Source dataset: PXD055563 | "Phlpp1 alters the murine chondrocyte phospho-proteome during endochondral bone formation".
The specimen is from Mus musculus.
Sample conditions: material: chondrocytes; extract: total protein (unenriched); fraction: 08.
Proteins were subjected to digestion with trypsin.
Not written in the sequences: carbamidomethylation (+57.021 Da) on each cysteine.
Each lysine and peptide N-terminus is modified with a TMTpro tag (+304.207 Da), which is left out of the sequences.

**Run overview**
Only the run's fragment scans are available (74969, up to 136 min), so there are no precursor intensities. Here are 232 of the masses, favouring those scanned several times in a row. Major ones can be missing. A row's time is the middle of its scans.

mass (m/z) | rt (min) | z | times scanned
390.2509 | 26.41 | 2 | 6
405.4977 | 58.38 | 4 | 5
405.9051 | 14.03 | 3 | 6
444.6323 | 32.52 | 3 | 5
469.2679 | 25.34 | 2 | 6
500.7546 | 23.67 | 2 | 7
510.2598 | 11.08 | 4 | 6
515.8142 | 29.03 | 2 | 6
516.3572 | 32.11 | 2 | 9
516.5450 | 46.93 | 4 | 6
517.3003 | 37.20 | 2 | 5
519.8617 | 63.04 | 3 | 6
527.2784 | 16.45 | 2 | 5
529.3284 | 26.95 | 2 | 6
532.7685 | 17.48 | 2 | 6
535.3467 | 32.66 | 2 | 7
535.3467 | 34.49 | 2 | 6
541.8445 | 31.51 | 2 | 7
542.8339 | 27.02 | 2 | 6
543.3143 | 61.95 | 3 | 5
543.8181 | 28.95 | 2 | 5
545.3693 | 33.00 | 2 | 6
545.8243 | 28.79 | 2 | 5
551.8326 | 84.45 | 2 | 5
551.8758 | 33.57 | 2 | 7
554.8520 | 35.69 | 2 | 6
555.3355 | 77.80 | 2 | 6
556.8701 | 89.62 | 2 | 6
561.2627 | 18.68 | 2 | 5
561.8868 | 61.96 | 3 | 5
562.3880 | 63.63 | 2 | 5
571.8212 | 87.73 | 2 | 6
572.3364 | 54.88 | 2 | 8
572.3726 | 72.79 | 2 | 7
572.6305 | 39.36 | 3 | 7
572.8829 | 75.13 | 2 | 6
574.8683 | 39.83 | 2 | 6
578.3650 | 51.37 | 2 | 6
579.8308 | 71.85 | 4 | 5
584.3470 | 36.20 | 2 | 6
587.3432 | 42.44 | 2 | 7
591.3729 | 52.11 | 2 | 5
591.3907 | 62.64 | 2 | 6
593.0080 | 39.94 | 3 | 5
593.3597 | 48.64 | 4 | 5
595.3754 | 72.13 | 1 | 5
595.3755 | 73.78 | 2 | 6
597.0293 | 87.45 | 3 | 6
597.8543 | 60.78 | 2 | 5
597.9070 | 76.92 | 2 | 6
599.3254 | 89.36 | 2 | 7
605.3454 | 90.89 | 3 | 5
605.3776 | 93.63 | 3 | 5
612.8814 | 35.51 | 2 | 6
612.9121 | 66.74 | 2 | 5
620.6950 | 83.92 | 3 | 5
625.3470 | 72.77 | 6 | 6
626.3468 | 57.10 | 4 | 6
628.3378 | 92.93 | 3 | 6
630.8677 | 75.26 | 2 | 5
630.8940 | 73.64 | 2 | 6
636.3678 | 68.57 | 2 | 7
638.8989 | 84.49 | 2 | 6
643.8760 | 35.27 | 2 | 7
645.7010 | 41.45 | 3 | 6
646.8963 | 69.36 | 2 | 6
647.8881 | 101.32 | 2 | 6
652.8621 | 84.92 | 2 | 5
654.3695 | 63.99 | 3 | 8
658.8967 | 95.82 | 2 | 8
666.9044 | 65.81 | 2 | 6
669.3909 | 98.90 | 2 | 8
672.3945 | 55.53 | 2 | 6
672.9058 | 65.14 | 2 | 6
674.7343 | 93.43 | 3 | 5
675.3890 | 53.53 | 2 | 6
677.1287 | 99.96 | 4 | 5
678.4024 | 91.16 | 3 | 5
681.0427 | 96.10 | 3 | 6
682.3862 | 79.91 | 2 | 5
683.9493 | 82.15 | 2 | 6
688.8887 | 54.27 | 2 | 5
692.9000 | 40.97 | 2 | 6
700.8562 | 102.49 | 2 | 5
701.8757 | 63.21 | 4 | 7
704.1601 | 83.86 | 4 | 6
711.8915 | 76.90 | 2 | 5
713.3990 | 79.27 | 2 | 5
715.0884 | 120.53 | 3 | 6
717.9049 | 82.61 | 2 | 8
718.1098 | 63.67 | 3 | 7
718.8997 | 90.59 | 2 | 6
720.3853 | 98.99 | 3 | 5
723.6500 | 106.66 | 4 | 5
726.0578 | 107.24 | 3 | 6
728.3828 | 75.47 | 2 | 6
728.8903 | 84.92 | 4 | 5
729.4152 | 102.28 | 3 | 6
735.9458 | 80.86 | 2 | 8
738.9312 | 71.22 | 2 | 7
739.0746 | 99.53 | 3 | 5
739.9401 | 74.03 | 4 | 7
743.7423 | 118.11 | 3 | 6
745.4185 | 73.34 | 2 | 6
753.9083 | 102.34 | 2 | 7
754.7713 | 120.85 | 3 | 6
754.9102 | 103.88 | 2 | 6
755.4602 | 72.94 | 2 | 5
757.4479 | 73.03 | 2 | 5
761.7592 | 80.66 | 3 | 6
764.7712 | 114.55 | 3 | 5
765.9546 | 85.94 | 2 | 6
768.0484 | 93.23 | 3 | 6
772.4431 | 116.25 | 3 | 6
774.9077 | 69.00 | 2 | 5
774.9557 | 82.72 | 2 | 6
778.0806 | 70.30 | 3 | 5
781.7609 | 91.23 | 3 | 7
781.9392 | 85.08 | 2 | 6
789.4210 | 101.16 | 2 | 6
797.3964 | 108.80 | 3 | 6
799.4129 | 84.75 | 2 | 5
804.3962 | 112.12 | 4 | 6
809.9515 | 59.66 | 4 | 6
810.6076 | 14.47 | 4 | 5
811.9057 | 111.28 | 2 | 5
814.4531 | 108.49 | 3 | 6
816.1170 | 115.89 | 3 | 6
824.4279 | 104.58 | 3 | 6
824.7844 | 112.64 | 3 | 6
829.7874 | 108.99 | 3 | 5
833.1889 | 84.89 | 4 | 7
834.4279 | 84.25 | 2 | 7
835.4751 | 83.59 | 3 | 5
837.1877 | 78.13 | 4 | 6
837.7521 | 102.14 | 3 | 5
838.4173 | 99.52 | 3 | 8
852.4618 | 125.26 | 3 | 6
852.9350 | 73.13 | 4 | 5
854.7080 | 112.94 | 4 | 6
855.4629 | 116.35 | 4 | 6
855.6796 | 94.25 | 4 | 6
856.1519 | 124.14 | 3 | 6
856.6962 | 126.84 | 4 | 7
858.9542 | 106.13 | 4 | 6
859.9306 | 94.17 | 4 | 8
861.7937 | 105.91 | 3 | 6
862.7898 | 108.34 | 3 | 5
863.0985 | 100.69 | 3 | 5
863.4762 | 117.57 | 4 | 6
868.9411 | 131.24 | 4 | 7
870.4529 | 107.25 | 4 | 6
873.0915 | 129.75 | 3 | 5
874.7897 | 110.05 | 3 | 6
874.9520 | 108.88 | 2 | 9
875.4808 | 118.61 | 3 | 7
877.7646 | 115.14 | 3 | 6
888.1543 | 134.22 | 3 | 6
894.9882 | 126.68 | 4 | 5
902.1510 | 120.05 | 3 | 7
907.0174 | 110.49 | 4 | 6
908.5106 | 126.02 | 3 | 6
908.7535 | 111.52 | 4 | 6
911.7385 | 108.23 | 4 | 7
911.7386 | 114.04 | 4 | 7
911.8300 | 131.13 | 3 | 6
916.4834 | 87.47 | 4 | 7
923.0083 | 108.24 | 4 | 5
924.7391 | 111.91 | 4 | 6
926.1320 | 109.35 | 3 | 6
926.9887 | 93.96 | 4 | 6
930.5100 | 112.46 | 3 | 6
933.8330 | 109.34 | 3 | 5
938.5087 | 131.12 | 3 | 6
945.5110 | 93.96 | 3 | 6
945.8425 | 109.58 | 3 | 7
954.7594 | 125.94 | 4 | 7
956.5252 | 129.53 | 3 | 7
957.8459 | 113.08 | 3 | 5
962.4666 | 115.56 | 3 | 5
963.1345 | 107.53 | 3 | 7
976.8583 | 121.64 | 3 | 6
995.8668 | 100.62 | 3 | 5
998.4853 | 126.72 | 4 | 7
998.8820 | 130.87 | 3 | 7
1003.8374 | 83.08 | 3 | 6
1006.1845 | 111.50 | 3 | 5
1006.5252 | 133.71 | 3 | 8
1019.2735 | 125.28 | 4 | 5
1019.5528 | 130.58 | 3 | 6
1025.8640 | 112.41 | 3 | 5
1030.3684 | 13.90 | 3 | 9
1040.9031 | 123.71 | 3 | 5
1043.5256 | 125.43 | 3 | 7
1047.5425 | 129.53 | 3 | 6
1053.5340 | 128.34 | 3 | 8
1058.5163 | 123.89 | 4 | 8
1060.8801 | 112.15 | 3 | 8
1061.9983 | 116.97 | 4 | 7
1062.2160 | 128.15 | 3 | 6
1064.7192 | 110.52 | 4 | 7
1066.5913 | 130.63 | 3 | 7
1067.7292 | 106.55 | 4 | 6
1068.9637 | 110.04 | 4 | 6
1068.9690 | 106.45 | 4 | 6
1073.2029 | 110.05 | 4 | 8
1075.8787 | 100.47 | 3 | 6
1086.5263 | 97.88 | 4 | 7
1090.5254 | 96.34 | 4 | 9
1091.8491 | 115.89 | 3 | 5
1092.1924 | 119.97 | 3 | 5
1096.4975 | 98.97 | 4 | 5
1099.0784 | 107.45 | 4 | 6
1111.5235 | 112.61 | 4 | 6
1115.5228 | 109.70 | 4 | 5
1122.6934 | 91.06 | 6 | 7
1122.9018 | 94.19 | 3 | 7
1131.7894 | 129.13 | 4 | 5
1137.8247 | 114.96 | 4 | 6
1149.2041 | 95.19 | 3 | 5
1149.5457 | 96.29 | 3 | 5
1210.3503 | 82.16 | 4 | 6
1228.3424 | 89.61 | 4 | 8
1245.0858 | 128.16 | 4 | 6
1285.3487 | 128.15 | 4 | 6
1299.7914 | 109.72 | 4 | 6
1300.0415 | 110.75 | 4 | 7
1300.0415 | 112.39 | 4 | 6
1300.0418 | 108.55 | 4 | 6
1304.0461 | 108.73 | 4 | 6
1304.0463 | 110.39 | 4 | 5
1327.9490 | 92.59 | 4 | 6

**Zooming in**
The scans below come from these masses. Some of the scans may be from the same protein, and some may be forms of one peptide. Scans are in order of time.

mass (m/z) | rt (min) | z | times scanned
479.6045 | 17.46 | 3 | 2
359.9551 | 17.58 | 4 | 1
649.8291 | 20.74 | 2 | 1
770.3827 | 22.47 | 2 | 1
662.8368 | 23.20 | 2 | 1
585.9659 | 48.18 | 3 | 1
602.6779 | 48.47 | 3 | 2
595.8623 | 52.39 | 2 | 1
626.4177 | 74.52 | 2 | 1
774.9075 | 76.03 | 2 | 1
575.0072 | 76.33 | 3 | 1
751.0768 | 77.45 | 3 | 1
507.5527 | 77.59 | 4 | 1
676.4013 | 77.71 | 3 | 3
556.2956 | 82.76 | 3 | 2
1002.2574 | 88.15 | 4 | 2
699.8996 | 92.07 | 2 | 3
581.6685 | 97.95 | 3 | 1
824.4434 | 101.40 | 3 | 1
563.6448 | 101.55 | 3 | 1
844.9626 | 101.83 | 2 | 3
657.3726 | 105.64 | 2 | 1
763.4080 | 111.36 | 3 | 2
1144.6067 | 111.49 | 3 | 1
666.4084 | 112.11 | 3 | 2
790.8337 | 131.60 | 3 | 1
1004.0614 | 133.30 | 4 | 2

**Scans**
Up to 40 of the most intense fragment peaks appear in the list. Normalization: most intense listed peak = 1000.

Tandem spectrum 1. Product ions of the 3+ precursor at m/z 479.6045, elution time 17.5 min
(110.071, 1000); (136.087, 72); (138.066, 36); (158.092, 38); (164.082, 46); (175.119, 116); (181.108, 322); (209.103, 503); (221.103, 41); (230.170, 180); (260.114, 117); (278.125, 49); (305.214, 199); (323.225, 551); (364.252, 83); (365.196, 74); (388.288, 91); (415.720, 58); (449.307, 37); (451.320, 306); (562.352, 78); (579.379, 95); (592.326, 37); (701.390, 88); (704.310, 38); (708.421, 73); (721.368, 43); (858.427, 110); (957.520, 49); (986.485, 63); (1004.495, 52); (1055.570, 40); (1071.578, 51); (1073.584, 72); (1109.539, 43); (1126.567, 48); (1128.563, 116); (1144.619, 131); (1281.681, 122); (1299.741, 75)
Leading candidate: HASEEQK, probable, 95%
Ion assignments: 451.320 = y1, 579.379 = y2, 708.421 = y3, 365.196 = b4^2+, 858.427 = b5, 986.485 = b6, 562.352 = y2-17, 110.071 = H immonium, 305.214 = whole tag

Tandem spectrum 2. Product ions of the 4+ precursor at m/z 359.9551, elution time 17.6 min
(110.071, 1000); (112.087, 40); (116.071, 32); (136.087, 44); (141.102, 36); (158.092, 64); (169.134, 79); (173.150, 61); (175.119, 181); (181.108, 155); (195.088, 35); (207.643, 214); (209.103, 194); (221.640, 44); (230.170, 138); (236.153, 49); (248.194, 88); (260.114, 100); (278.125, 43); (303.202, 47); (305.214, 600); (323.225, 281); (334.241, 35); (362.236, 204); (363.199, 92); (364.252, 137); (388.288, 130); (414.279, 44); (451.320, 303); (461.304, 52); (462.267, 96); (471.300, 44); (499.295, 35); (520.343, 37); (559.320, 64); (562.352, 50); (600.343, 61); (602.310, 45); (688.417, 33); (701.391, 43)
Leading candidate: HASEEQK, probable, 90%
Ion assignments: 451.320 = y1, 221.640 = b1^2+, 600.343 = b3, 562.352 = y2-17, 414.279 = a1, 110.071 = H immonium, 305.214 = whole tag

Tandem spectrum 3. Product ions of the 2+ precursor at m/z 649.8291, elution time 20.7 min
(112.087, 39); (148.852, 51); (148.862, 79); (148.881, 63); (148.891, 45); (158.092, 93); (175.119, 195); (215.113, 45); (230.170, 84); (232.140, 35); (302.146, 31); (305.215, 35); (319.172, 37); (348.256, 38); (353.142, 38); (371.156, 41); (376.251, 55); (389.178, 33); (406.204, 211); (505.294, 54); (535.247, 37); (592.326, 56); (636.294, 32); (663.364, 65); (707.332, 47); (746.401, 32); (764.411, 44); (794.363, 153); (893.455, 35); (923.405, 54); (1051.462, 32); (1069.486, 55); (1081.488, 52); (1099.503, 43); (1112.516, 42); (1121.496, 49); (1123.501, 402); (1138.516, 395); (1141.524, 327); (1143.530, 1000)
Leading candidate: AESATESSGR, confident, 99%
Ion assignments: 175.119 = y1, 232.140 = y2, 319.172 = y3, 406.204 = y4, 535.247 = y5, 636.294 = y6, 707.332 = y7, 794.363 = y8, 923.405 = y9, 376.251 = b1, 505.294 = b2, 592.326 = b3, 663.364 = b4, 764.411 = b5, 893.455 = b6, 158.092 = y1-17, 215.113 = y2-17, 302.146 = y3-17, 389.178 = y4-17, 746.401 = b5-18, 348.256 = a1, 112.087 = R-17 immonium, 305.215 = whole tag

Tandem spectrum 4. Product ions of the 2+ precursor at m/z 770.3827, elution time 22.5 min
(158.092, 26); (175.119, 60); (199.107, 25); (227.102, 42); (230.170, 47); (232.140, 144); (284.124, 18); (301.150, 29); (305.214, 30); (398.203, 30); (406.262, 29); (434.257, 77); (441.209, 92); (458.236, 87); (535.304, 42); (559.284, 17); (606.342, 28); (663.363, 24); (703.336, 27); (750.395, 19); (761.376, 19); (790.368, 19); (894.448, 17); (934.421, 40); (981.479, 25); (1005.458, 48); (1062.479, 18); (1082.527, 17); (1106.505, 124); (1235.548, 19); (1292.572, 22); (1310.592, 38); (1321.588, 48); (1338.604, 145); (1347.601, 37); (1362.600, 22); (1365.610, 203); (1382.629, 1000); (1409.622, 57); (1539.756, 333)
Leading candidate: ETAGSSGSTPEGR, confident, 99%
Ion assignments: 175.119 = y1, 232.140 = y2, 458.236 = y4, 559.284 = y5, 703.336 = y7, 790.368 = y8, 934.421 = y10, 1005.458 = y11, 1106.505 = y12, 434.257 = b1, 535.304 = b2, 606.342 = b3, 663.363 = b4, 750.395 = b5, 894.448 = b7, 981.479 = b8, 1082.527 = b9, 158.092 = y1-17, 441.209 = y4-17, 406.262 = a1, 761.376 = precursor-18^2+, 1539.756 = precursor, 284.124 = internal-PEG, 305.214 = whole tag

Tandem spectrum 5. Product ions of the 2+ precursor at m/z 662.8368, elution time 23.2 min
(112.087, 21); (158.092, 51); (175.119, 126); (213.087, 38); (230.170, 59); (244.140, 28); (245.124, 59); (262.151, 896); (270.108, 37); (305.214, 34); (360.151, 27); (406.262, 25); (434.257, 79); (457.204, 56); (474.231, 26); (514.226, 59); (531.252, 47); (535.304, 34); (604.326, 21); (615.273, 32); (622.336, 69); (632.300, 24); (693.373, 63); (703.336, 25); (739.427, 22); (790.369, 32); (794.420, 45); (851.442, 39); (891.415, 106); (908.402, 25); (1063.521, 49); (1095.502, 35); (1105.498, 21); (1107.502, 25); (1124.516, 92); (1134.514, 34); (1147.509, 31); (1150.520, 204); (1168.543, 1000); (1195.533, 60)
Leading candidate: ETSATGPDSR, confident, 99%
Ion assignments: 175.119 = y1, 262.151 = y2, 474.231 = y4, 531.252 = y5, 632.300 = y6, 703.336 = y7, 790.369 = y8, 891.415 = y9, 434.257 = b1, 535.304 = b2, 622.336 = b3, 693.373 = b4, 794.420 = b5, 851.442 = b6, 1063.521 = b8, 158.092 = y1-17, 244.140 = y2-18, 245.124 = y2-17, 360.151 = y3-17, 457.204 = y4-17, 514.226 = y5-17, 615.273 = y6-17, 604.326 = b3-18, 406.262 = a1, 213.087 = internal-PD, 270.108 = internal-GPD, 112.087 = R-17 immonium, 305.214 = whole tag

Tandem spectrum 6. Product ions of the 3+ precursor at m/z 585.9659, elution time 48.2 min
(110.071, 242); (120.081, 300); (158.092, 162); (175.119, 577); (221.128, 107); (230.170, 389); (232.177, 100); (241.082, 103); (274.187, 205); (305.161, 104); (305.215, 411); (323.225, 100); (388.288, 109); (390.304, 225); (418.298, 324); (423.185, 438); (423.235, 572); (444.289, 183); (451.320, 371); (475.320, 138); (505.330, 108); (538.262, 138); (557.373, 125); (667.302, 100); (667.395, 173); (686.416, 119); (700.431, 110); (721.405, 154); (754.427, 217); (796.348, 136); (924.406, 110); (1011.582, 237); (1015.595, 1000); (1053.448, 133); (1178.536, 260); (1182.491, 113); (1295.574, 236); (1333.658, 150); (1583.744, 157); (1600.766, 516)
Leading candidate: RLEEQEEDTFR, confident, 99%
Ion assignments: 175.119 = y1, 423.235 = y3, 538.262 = y4, 667.302 = y5, 796.348 = y6, 924.406 = y7, 1053.448 = y8, 1182.491 = y9, 1295.574 = y10, 1333.658 = b8, 158.092 = y1-17, 305.161 = y2-17, 557.373 = b2-17, 686.416 = b3-17, 120.081 = F immonium, 305.215 = whole tag

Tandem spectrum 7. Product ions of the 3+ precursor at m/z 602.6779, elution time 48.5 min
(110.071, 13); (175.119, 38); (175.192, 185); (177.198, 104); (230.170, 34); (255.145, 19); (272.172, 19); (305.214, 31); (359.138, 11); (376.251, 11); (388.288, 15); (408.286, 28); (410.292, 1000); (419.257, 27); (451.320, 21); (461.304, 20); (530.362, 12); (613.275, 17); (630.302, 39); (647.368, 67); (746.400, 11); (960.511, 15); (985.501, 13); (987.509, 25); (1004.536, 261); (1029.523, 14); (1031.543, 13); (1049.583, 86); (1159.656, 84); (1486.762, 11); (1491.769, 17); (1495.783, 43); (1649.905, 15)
Leading candidate: NIDPKPCTPR, probable, 90%
Ion assignments: 175.119 = y1, 272.172 = y2, 630.302 = y5, 1159.656 = y7, 419.257 = b1, 647.368 = b3, 255.145 = y2-17, 613.275 = y5-17, 305.214 = whole tag

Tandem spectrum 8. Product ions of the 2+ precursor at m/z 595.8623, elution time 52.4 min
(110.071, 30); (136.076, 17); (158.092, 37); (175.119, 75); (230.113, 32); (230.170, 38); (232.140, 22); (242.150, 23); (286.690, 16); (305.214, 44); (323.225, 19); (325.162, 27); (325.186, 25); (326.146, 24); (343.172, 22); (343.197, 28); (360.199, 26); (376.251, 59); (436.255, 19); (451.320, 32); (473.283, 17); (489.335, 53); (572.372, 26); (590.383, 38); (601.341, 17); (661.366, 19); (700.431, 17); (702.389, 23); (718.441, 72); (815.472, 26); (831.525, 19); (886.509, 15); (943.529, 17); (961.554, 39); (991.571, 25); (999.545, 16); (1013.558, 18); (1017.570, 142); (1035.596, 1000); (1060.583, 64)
Leading candidate: ALTQIQGR, confident, 99%
Ion assignments: 175.119 = y1, 232.140 = y2, 360.199 = y3, 473.283 = y4, 601.341 = y5, 702.389 = y6, 815.472 = y7, 376.251 = b1, 489.335 = b2, 590.383 = b3, 718.441 = b4, 831.525 = b5, 158.092 = y1-17, 343.172 = y3-17, 572.372 = b3-18, 700.431 = b4-18, 325.186 = internal-LTQ-18, 343.197 = internal-LTQ, 305.214 = whole tag

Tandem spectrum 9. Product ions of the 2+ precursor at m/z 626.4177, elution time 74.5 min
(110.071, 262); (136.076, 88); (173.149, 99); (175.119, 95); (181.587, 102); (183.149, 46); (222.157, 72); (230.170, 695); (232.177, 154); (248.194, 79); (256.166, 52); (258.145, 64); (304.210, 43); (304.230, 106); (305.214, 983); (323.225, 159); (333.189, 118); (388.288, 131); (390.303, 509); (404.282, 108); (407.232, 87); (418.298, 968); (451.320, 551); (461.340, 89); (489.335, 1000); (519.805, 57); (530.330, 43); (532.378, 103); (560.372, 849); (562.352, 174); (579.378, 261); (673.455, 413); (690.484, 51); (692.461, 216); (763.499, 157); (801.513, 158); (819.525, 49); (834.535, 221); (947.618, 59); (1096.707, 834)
Leading candidate: ALAIGAK, probable, 85%
Ion assignments: 451.320 = y1, 579.378 = y3, 692.461 = y4, 763.499 = y5, 489.335 = b2, 560.372 = b3, 673.455 = b4, 801.513 = b6, 562.352 = y3-17, 461.340 = a2, 532.378 = a3, 305.214 = whole tag

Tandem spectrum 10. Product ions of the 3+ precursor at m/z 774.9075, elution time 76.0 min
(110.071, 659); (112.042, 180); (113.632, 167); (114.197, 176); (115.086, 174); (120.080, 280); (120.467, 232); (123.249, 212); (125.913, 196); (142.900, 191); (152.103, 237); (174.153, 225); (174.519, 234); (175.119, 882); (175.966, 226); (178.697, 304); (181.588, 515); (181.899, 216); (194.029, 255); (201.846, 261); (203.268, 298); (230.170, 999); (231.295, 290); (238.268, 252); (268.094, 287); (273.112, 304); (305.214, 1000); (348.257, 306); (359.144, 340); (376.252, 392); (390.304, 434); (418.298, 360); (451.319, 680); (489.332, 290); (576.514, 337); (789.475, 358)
Leading candidate: no confident match

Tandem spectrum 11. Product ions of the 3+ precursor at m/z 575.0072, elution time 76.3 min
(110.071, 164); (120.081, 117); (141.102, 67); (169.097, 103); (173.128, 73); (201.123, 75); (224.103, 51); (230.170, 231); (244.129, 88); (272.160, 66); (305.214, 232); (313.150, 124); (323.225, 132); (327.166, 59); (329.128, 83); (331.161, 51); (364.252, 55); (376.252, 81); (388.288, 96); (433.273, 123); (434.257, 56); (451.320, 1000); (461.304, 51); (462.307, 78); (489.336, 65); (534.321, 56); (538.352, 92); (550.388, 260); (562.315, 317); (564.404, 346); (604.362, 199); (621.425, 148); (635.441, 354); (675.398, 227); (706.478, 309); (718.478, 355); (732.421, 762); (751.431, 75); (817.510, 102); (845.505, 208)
Leading candidate: QELGICPAVK, confident, 99%
Ion assignments: 451.320 = y1, 550.388 = y2, 621.425 = y3, 718.478 = y4, 433.273 = b1, 562.315 = b2, 675.398 = b3, 732.421 = b4, 845.505 = b5, 534.321 = a2, 817.510 = a5, 141.102 = internal-PA-28, 169.097 = internal-PA, 329.128 = internal-CPA, 305.214 = whole tag

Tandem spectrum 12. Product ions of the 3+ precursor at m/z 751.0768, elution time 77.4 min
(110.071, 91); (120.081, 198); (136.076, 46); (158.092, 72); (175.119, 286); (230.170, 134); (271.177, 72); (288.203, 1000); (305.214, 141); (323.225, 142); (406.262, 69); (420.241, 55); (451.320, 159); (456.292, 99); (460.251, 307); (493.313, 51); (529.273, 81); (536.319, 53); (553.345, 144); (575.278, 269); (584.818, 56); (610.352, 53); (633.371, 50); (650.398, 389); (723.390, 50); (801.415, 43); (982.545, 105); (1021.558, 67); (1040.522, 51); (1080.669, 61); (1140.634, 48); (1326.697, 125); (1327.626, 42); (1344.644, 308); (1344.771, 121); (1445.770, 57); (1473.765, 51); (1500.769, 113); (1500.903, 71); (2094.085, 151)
Leading candidate: RPTTSSSFTGFQPPPLAR, confident, 98%
Ion assignments: 175.119 = y1, 456.292 = y4, 553.345 = y5, 650.398 = y6, 982.545 = y9, 1021.558 = b7, 584.818 = b8^2+, 1326.697 = b10, 1473.765 = b11, 801.415 = b12^2+, 158.092 = y1-17, 536.319 = y5-17, 633.371 = y6-17, 271.177 = b2-17^2+, 1445.770 = a11, 120.081 = F immonium, 305.214 = whole tag

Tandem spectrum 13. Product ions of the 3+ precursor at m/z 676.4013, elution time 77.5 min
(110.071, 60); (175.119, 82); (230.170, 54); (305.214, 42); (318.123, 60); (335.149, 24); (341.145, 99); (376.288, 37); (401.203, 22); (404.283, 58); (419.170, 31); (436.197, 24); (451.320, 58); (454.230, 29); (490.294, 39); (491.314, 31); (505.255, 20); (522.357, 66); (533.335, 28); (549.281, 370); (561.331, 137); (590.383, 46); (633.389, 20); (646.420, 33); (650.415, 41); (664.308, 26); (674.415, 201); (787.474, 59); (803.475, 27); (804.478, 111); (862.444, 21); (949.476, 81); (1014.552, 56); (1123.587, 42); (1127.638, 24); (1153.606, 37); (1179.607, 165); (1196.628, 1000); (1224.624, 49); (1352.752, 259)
Leading candidate: GQALPQDLLHQAK, confident, 99%
Ion assignments: 451.320 = y1, 522.357 = y2, 650.415 = y3, 787.474 = y4, 490.294 = b2, 561.331 = b3, 674.415 = b4, 1014.552 = b7, 1127.638 = b8, 633.389 = y3-17, 533.335 = a3, 646.420 = a4, 341.145 = internal-PQD, 454.230 = internal-LPQD, 110.071 = H immonium, 305.214 = whole tag

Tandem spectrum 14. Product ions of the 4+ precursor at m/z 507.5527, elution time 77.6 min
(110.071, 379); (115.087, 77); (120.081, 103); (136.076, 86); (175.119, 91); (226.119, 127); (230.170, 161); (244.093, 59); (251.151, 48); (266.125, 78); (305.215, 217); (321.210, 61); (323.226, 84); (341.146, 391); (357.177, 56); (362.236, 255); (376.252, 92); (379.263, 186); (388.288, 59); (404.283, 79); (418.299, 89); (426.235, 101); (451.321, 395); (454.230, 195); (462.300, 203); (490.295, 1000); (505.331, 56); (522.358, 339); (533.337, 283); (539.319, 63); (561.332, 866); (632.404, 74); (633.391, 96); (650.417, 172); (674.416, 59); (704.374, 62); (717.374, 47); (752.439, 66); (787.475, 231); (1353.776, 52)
The same neutral mass as scan 13, at another charge and at about the same time. The peaks in common include that scan's b2, b3, b4, y1, y2, y3 and y4.
Leading candidate: GQALPQDLLHQAK, confident, 99%
Ion assignments: 451.321 = y1, 522.358 = y2, 650.417 = y3, 787.475 = y4, 1353.776 = y9, 362.236 = b1, 490.295 = b2, 561.332 = b3, 674.416 = b4, 505.331 = y2-17, 632.404 = y3-18, 633.391 = y3-17, 462.300 = a2, 533.337 = a3, 226.119 = internal-PQ, 244.093 = internal-QD, 251.151 = internal-LH, 266.125 = internal-HQ, 341.146 = internal-PQD, 357.177 = internal-QDL, 454.230 = internal-LPQD, 704.374 = internal-PQDLLH, 110.071 = H immonium, 305.215 = whole tag

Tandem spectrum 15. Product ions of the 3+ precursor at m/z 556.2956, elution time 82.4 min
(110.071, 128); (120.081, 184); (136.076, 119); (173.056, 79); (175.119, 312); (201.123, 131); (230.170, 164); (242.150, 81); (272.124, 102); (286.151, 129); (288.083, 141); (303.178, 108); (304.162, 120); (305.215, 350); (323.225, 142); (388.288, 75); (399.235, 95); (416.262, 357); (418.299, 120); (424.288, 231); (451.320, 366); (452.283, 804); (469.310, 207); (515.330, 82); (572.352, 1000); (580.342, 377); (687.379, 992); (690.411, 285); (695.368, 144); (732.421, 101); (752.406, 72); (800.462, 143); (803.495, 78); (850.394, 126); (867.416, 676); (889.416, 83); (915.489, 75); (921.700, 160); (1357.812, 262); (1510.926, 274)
Leading candidate: FQN[Deamidated]GDIDGVLQR, confident, 99%
Ion assignments: 175.119 = y1, 303.178 = y2, 416.262 = y3, 515.330 = y4, 572.352 = y5, 687.379 = y6, 800.462 = y7, 915.489 = y8, 452.283 = b1, 580.342 = b2, 695.368 = b3, 867.416 = b5, 286.151 = y2-17, 399.235 = y3-17, 850.394 = b5-17, 424.288 = a1, 173.056 = internal-N[Deamidated]G, 242.150 = internal-LQ, 272.124 = internal-DGV, 288.083 = internal-N[Deamidated]GD, 120.081 = F immonium, 305.215 = whole tag

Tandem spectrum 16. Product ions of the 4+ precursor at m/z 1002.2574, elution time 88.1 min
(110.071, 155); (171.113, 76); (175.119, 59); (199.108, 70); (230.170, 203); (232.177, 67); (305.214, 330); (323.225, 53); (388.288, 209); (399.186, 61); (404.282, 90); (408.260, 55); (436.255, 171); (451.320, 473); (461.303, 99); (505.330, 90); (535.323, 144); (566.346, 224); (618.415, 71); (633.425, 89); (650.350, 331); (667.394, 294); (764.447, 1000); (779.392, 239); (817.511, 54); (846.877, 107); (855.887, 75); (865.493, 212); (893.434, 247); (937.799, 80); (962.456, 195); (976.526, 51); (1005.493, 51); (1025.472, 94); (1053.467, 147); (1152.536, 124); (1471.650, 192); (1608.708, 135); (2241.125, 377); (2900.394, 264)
Leading candidate: MVDENCVGFDHTVKPVSDMELETPTDK, confident, 99%
Ion assignments: 451.320 = y1, 566.346 = y2, 667.394 = y3, 764.447 = y4, 865.493 = y5, 436.255 = b1, 535.323 = b2, 650.350 = b3, 779.392 = b4, 893.434 = b5, 1053.467 = b6, 1152.536 = b7, 1471.650 = b10, 1608.708 = b11, 2241.125 = b14, 976.526 = y6-18, 408.260 = a1, 1025.472 = a6, 171.113 = internal-TP-28, 199.108 = internal-TP, 399.186 = internal-PVSD, 633.425 = internal-TVK, 110.071 = H immonium, 305.214 = whole tag

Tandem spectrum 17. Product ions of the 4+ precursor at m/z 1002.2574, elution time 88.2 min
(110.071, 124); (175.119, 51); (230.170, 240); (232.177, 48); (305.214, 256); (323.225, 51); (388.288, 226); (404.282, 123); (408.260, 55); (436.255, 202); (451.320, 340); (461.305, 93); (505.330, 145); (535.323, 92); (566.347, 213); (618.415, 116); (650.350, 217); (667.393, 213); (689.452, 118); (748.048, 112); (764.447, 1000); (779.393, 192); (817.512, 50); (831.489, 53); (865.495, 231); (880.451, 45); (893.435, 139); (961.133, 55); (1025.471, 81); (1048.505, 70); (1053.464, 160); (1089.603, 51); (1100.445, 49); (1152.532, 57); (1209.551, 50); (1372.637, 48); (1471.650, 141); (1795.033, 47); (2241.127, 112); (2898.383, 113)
The same precursor as scan 16 and at about the same time. The peaks in common include that scan's b7, b10, b14, y1, y2, y3, y4 and y5.
Leading candidate: MVDENCVGFDHTVKPVSDMELETPTDK, confident, 99%
Ion assignments: 451.320 = y1, 566.347 = y2, 667.393 = y3, 764.447 = y4, 865.495 = y5, 436.255 = b1, 535.323 = b2, 650.350 = b3, 779.393 = b4, 893.435 = b5, 1053.464 = b6, 1152.532 = b7, 1209.551 = b8, 1471.650 = b10, 2241.127 = b14, 1089.603 = y7-18, 408.260 = a1, 1025.471 = a6, 110.071 = H immonium, 305.214 = whole tag

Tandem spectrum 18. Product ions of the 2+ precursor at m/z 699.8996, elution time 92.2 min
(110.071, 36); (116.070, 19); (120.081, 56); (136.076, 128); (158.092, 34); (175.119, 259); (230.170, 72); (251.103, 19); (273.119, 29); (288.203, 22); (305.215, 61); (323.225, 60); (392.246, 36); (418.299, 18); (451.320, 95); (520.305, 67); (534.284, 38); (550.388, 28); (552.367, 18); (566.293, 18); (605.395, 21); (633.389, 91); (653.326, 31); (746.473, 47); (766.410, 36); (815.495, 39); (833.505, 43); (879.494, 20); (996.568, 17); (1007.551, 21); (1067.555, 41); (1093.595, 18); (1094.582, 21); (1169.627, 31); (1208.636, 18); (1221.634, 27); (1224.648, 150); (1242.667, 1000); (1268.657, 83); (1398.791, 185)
Leading candidate: SQLLSYIDR, confident, 99%
Ion assignments: 175.119 = y1, 566.293 = y4, 653.326 = y5, 766.410 = y6, 879.494 = y7, 1007.551 = y8, 392.246 = b1, 520.305 = b2, 633.389 = b3, 746.473 = b4, 833.505 = b5, 996.568 = b6, 158.092 = y1-17, 273.119 = y2-17, 815.495 = b5-18, 605.395 = a3, 1398.791 = precursor, 136.076 = Y immonium, 305.215 = whole tag

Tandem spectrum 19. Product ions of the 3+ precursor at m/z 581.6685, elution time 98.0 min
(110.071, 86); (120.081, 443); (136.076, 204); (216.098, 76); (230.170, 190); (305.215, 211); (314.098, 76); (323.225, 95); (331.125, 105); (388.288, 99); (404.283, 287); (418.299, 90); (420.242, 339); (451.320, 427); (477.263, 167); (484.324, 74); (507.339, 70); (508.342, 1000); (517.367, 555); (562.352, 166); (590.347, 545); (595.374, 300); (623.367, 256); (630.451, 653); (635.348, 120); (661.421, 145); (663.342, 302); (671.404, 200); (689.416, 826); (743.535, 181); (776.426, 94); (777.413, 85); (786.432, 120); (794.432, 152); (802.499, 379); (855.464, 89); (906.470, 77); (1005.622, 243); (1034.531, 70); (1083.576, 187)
Leading candidate: N[Deamidated]GLVLFGNDGK, confident, 99%
Ion assignments: 451.320 = y1, 508.342 = y2, 623.367 = y3, 794.432 = y5, 420.242 = b1, 477.263 = b2, 590.347 = b3, 689.416 = b4, 802.499 = b5, 776.426 = y5-18, 777.413 = y5-17, 671.404 = b4-18, 562.352 = a3, 661.421 = a4, 120.081 = F immonium, 305.215 = whole tag

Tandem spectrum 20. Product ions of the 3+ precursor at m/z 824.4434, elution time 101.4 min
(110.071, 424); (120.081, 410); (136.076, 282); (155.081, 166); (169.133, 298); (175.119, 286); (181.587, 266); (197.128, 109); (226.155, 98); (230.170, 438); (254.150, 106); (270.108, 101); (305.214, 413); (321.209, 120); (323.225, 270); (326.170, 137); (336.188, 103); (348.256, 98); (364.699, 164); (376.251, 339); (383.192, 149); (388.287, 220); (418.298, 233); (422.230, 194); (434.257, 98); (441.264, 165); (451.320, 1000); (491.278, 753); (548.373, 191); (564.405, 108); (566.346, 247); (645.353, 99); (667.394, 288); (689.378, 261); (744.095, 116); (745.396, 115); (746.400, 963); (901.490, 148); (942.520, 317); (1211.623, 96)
Leading candidate: ADPTGPVEGTVIESFTDK, confident, 99%
Ion assignments: 451.320 = y1, 566.346 = y2, 667.394 = y3, 901.490 = y5, 376.251 = b1, 491.278 = b2, 689.378 = b4, 746.400 = b5, 942.520 = b7, 1211.623 = b10-18, 348.256 = a1, 155.081 = internal-GP, 169.133 = internal-PV-28, 197.128 = internal-PV, 254.150 = internal-GPV, 326.170 = internal-PVE, 383.192 = internal-GPVE, 120.081 = F immonium, 305.214 = whole tag

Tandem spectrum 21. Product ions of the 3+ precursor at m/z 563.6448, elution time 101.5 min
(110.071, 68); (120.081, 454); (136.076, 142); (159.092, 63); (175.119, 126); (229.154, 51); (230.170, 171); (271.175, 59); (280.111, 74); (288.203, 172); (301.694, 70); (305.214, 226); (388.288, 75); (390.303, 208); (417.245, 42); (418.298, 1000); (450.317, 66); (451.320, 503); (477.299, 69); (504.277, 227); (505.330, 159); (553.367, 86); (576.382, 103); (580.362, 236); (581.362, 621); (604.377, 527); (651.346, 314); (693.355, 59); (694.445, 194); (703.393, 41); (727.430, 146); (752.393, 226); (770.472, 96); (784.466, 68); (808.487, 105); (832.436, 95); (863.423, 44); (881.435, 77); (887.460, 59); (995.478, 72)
Leading candidate: LYLNETFSELR, confident, 99%
Ion assignments: 175.119 = y1, 288.203 = y2, 417.245 = y3, 504.277 = y4, 651.346 = y5, 752.393 = y6, 881.435 = y7, 995.478 = y8, 418.298 = b1, 581.362 = b2, 694.445 = b3, 808.487 = b4, 271.175 = y2-17, 863.423 = y7-18, 390.303 = a1, 553.367 = a2, 120.081 = F immonium, 136.076 = Y immonium, 305.214 = whole tag

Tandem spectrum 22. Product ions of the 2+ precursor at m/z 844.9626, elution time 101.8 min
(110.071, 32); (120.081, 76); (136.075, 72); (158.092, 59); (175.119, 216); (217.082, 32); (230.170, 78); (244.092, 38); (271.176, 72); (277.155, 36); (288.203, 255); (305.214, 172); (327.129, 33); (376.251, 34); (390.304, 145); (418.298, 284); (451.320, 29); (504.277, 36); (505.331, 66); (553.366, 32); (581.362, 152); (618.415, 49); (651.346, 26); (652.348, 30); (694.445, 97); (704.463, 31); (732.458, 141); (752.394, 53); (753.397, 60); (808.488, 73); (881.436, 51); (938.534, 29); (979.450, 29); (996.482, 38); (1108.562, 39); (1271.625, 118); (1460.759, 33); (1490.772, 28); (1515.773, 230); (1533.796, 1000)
The same neutral mass as scan 21, at another charge and at about the same time. Recurring here: that scan's b3, b4, y1, y2, y4, y5, y6 and y7.
Leading candidate: LYLNETFSELR, confident, 99%
Ion assignments: 175.119 = y1, 288.203 = y2, 504.277 = y4, 651.346 = y5, 752.394 = y6, 881.436 = y7, 1108.562 = y9, 1271.625 = y10, 418.298 = b1, 581.362 = b2, 694.445 = b3, 808.488 = b4, 158.092 = y1-17, 271.176 = y2-17, 390.304 = a1, 553.366 = a2, 217.082 = internal-SE, 244.092 = internal-NE, 277.155 = internal-YL, 120.081 = F immonium, 136.075 = Y immonium, 305.214 = whole tag

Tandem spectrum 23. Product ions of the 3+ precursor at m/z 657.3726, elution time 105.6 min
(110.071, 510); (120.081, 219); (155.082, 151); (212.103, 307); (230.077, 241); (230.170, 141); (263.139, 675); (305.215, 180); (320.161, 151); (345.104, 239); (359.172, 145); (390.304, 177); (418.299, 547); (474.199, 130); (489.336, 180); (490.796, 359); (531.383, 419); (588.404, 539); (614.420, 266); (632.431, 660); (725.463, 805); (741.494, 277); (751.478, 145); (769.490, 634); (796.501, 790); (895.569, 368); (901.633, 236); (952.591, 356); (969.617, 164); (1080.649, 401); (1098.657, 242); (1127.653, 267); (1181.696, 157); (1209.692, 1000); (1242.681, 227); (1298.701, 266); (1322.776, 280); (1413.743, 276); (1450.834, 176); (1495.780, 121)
Leading candidate: AIVHAVGQELQVTGPF, probable, 95%
Ion assignments: 263.139 = y2, 320.161 = y3, 489.336 = b2, 588.404 = b3, 725.463 = b4, 796.501 = b5, 895.569 = b6, 952.591 = b7, 1080.649 = b8, 1209.692 = b9, 1322.776 = b10, 1450.834 = b11, 1181.696 = a9, 155.082 = internal-GP, 110.071 = H immonium, 120.081 = F immonium, 305.215 = whole tag

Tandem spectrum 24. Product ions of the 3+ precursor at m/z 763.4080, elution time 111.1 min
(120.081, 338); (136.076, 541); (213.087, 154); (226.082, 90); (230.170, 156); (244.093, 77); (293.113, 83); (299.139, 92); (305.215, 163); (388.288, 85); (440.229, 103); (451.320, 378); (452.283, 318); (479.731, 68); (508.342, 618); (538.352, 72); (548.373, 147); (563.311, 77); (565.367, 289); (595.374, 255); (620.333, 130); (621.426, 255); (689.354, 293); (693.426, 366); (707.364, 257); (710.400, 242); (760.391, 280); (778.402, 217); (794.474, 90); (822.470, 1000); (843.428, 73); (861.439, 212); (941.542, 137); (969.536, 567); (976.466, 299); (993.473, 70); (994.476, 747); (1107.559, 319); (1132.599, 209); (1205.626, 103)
Leading candidate: FLQEFYYENELGK, confident, 99%
Ion assignments: 451.320 = y1, 508.342 = y2, 621.426 = y3, 452.283 = b1, 565.367 = b2, 693.426 = b3, 822.470 = b4, 969.536 = b5, 1132.599 = b6, 794.474 = a4, 941.542 = a5, 226.082 = internal-EN-18, 244.093 = internal-EN, 293.113 = internal-YE, 120.081 = F immonium, 136.076 = Y immonium, 305.215 = whole tag
Likely interfering peptide: GGGSGSATDLVFLIDGSK/3 at m/z 763.76, with 538.352 = y2, 563.311 = b4, 595.374 = y3, 620.333 = b5, 707.364 = b6, 710.400 = y4, 778.402 = b7, 994.476 = b9, 1107.559 = b10

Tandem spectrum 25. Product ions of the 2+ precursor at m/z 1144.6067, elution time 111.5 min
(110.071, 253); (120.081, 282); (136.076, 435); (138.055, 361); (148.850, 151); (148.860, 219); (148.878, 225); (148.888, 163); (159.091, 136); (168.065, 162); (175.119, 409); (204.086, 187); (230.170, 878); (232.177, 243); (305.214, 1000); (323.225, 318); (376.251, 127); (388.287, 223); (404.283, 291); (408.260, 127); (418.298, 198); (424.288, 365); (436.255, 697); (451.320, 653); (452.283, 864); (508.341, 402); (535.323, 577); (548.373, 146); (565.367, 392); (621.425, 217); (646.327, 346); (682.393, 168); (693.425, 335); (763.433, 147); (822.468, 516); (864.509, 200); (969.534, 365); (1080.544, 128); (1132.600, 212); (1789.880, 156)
Same neutral mass as scan 24, at another charge and at about the same time. Recurring here: scan 24's b2, b3, b4, b5, b6, y1, y2 and y3.
Leading candidate: FLQEFYYENELGK, confident, 99%
Ion assignments: 451.320 = y1, 508.341 = y2, 621.425 = y3, 864.509 = y5, 452.283 = b1, 565.367 = b2, 693.425 = b3, 822.468 = b4, 969.534 = b5, 1132.600 = b6, 424.288 = a1, 120.081 = F immonium, 136.076 = Y immonium, 305.214 = whole tag

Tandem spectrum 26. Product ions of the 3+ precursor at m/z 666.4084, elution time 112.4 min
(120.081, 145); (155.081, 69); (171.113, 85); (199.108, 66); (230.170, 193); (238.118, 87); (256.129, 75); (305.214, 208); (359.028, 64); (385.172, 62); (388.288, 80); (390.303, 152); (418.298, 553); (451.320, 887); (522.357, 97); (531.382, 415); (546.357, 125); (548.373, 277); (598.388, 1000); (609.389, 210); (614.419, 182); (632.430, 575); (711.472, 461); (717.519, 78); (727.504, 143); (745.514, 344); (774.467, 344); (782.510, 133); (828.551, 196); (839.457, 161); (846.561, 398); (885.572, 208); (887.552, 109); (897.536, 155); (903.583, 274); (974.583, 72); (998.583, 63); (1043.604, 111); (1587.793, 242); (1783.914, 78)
Leading candidate: LQLDLSSITISAK, confident, 99%
Ion assignments: 451.320 = y1, 522.357 = y2, 609.389 = y3, 418.298 = b1, 546.357 = b2, 774.467 = b4, 887.552 = b5, 974.583 = b6, 1043.604 = b7-18, 390.303 = a1, 305.214 = whole tag
Likely interfering peptide: IITLTGPTNAIFK/3 at m/z 666.41, with 531.382 = b2, 598.388 = y2, 632.430 = b3, 711.472 = y3, 745.514 = b4, 782.510 = y4, 846.561 = b5, 903.583 = b6

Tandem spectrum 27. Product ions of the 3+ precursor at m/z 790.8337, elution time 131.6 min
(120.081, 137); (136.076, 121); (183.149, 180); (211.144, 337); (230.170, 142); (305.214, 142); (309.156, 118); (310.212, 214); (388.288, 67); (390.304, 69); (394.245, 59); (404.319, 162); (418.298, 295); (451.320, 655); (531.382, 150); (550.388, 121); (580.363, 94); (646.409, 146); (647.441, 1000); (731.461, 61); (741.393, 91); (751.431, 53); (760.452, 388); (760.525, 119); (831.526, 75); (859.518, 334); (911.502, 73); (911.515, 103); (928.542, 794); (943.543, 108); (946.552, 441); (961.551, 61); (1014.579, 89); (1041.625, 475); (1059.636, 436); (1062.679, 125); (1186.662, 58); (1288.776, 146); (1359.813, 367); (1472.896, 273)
Leading candidate: ILDNVSLPLVLELPVK, confident, 99%
Ion assignments: 451.320 = y1, 550.388 = y2, 647.441 = y3, 760.525 = y4, 418.298 = b1, 531.382 = b2, 646.409 = b3, 760.452 = b4, 859.518 = b5, 946.552 = b6, 1059.636 = b7, 928.542 = b6-18, 1041.625 = b7-18, 390.304 = a1, 831.526 = a5, 183.149 = internal-LP-28, 211.144 = internal-LP, 310.212 = internal-PLV, 305.214 = whole tag

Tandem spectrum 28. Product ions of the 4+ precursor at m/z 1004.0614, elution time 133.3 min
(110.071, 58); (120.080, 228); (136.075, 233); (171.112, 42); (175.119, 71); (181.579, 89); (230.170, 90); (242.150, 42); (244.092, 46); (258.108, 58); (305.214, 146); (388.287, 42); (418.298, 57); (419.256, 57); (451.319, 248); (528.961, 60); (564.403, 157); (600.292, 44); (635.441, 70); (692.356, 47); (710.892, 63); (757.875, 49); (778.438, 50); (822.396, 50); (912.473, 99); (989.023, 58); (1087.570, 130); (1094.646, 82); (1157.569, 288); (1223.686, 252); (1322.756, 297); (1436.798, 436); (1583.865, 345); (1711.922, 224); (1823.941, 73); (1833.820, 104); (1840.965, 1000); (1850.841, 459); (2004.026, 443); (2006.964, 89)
Leading candidate: NKDQEVNFQEYVAFLGALALIYNEALK, confident, 99%
Ion assignments: 451.319 = y1, 564.403 = y2, 635.441 = y3, 419.256 = b1, 1094.646 = b4, 1223.686 = b5, 1322.756 = b6, 1436.798 = b7, 1583.865 = b8, 1711.922 = b9, 1840.965 = b10, 2004.026 = b11, 1087.570 = b13^2+, 1823.941 = b10-17, 912.473 = b10-17^2+, 171.112 = internal-VA, 242.150 = internal-LGA, 244.092 = internal-DQ, 258.108 = internal-QE, 120.080 = F immonium, 136.075 = Y immonium, 305.214 = whole tag

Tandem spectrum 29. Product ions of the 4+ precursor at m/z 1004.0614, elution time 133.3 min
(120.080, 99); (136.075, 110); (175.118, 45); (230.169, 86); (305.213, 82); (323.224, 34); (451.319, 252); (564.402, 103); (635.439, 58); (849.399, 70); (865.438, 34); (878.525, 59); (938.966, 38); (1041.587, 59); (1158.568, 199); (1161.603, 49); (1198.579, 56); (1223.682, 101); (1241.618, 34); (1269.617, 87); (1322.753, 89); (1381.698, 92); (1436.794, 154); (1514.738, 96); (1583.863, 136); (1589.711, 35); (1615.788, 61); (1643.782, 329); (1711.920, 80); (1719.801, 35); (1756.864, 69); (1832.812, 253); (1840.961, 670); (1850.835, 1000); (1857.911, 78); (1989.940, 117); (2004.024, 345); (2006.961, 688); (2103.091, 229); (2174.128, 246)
Same precursor as scan 28 and at about the same time. Recurring here: that scan's b7, b8, b9, b10, b11, y1, y2 and y3.
Leading candidate: NKDQEVNFQEYVAFLGALALIYNEALK, confident, 99%
Ion assignments: 451.319 = y1, 564.402 = y2, 635.439 = y3, 878.525 = y5, 1041.587 = y6, 1223.682 = b5, 1322.753 = b6, 1436.794 = b7, 1583.863 = b8, 1711.920 = b9, 1840.961 = b10, 2004.024 = b11, 2103.091 = b12, 2174.128 = b13, 120.080 = F immonium, 136.075 = Y immonium, 305.213 = whole tag

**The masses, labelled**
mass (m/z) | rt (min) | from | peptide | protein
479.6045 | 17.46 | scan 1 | HASEEQK | Acadsb
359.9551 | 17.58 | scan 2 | HASEEQK | Acadsb
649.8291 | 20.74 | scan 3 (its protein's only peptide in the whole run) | AESATESSGR | Smarca1 (rests on one peptide)
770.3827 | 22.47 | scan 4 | ETAGSSGSTPEGR | Vipas39
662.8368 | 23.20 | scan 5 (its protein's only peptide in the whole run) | ETSATGPDSR | Secisbp2l (rests on one peptide)
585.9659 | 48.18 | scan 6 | RLEEQEEDTFR | Atad2
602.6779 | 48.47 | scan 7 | NIDPKPCTPR | Dazap1
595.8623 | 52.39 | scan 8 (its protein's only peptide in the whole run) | ALTQIQGR | Nifk (rests on one peptide)
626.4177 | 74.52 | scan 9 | ALAIGAK | Cad (or a close relative)
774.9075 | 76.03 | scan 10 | unassigned | -
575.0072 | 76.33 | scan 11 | QELGICPAVK | Cad
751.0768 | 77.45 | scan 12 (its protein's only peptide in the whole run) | RPTTSSSFTGFQPPPLAR | Def6 (rests on one peptide)
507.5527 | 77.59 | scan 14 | GQALPQDLLHQAK | Cad
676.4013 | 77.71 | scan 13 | GQALPQDLLHQAK | Cad
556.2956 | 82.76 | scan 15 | FQN[Deamidated]GDIDGVLQR | Aldh1l2
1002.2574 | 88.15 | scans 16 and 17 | MVDENCVGFDHTVKPVSDMELETPTDK | Cad
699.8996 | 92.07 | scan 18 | SQLLSYIDR | Mcm7
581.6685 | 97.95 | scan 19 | N[Deamidated]GLVLFGNDGK | Aldh1l2
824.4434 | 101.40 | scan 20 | ADPTGPVEGTVIESFTDK | Mtif2
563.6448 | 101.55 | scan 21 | LYLNETFSELR | Cad
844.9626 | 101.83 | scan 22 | LYLNETFSELR | Cad
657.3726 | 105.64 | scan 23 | AIVHAVGQELQVTGPF | Cad
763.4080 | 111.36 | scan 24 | FLQEFYYENELGK | Mcm7
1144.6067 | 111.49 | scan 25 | FLQEFYYENELGK | Mcm7
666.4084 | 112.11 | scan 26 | LQLDLSSITISAK | Atad2
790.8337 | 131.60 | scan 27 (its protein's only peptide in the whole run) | ILDNVSLPLVLELPVK | Usp38 (rests on one peptide)
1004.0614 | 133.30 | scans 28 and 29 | NKDQEVNFQEYVAFLGALALIYNEALK | S100a6

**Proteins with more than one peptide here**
- Scans 6 and 26: 2 peptides of ATPase family AAA domain-containing protein 2 (Atad2, Q8CDM1). These scans cover residues 320-332 and 626-636 of its 1040 residues.
- Scans 9, 11, 13, 14, 16, 17, 21, 22 and 23: 6 peptides of Multifunctional protein CAD (Cad, B2RQC6). These scans cover residues 259-265, 782-808, 855-867, 892-901, 1184-1199 and 1557-1567 of its 2225 residues. 1 of the peptides could also come from a close relative.
- Scans 15 and 19: 2 peptides of Mitochondrial 10-formyltetrahydrofolate dehydrogenase (Aldh1l2, Q8K009). These scans cover residues 296-306 and 836-847 of its 923 residues.
- Scans 18, 24 and 25: 2 peptides of DNA replication licensing factor MCM7 (Mcm7, Q61881). These scans cover residues 16-28 and 388-396 of its 719 residues.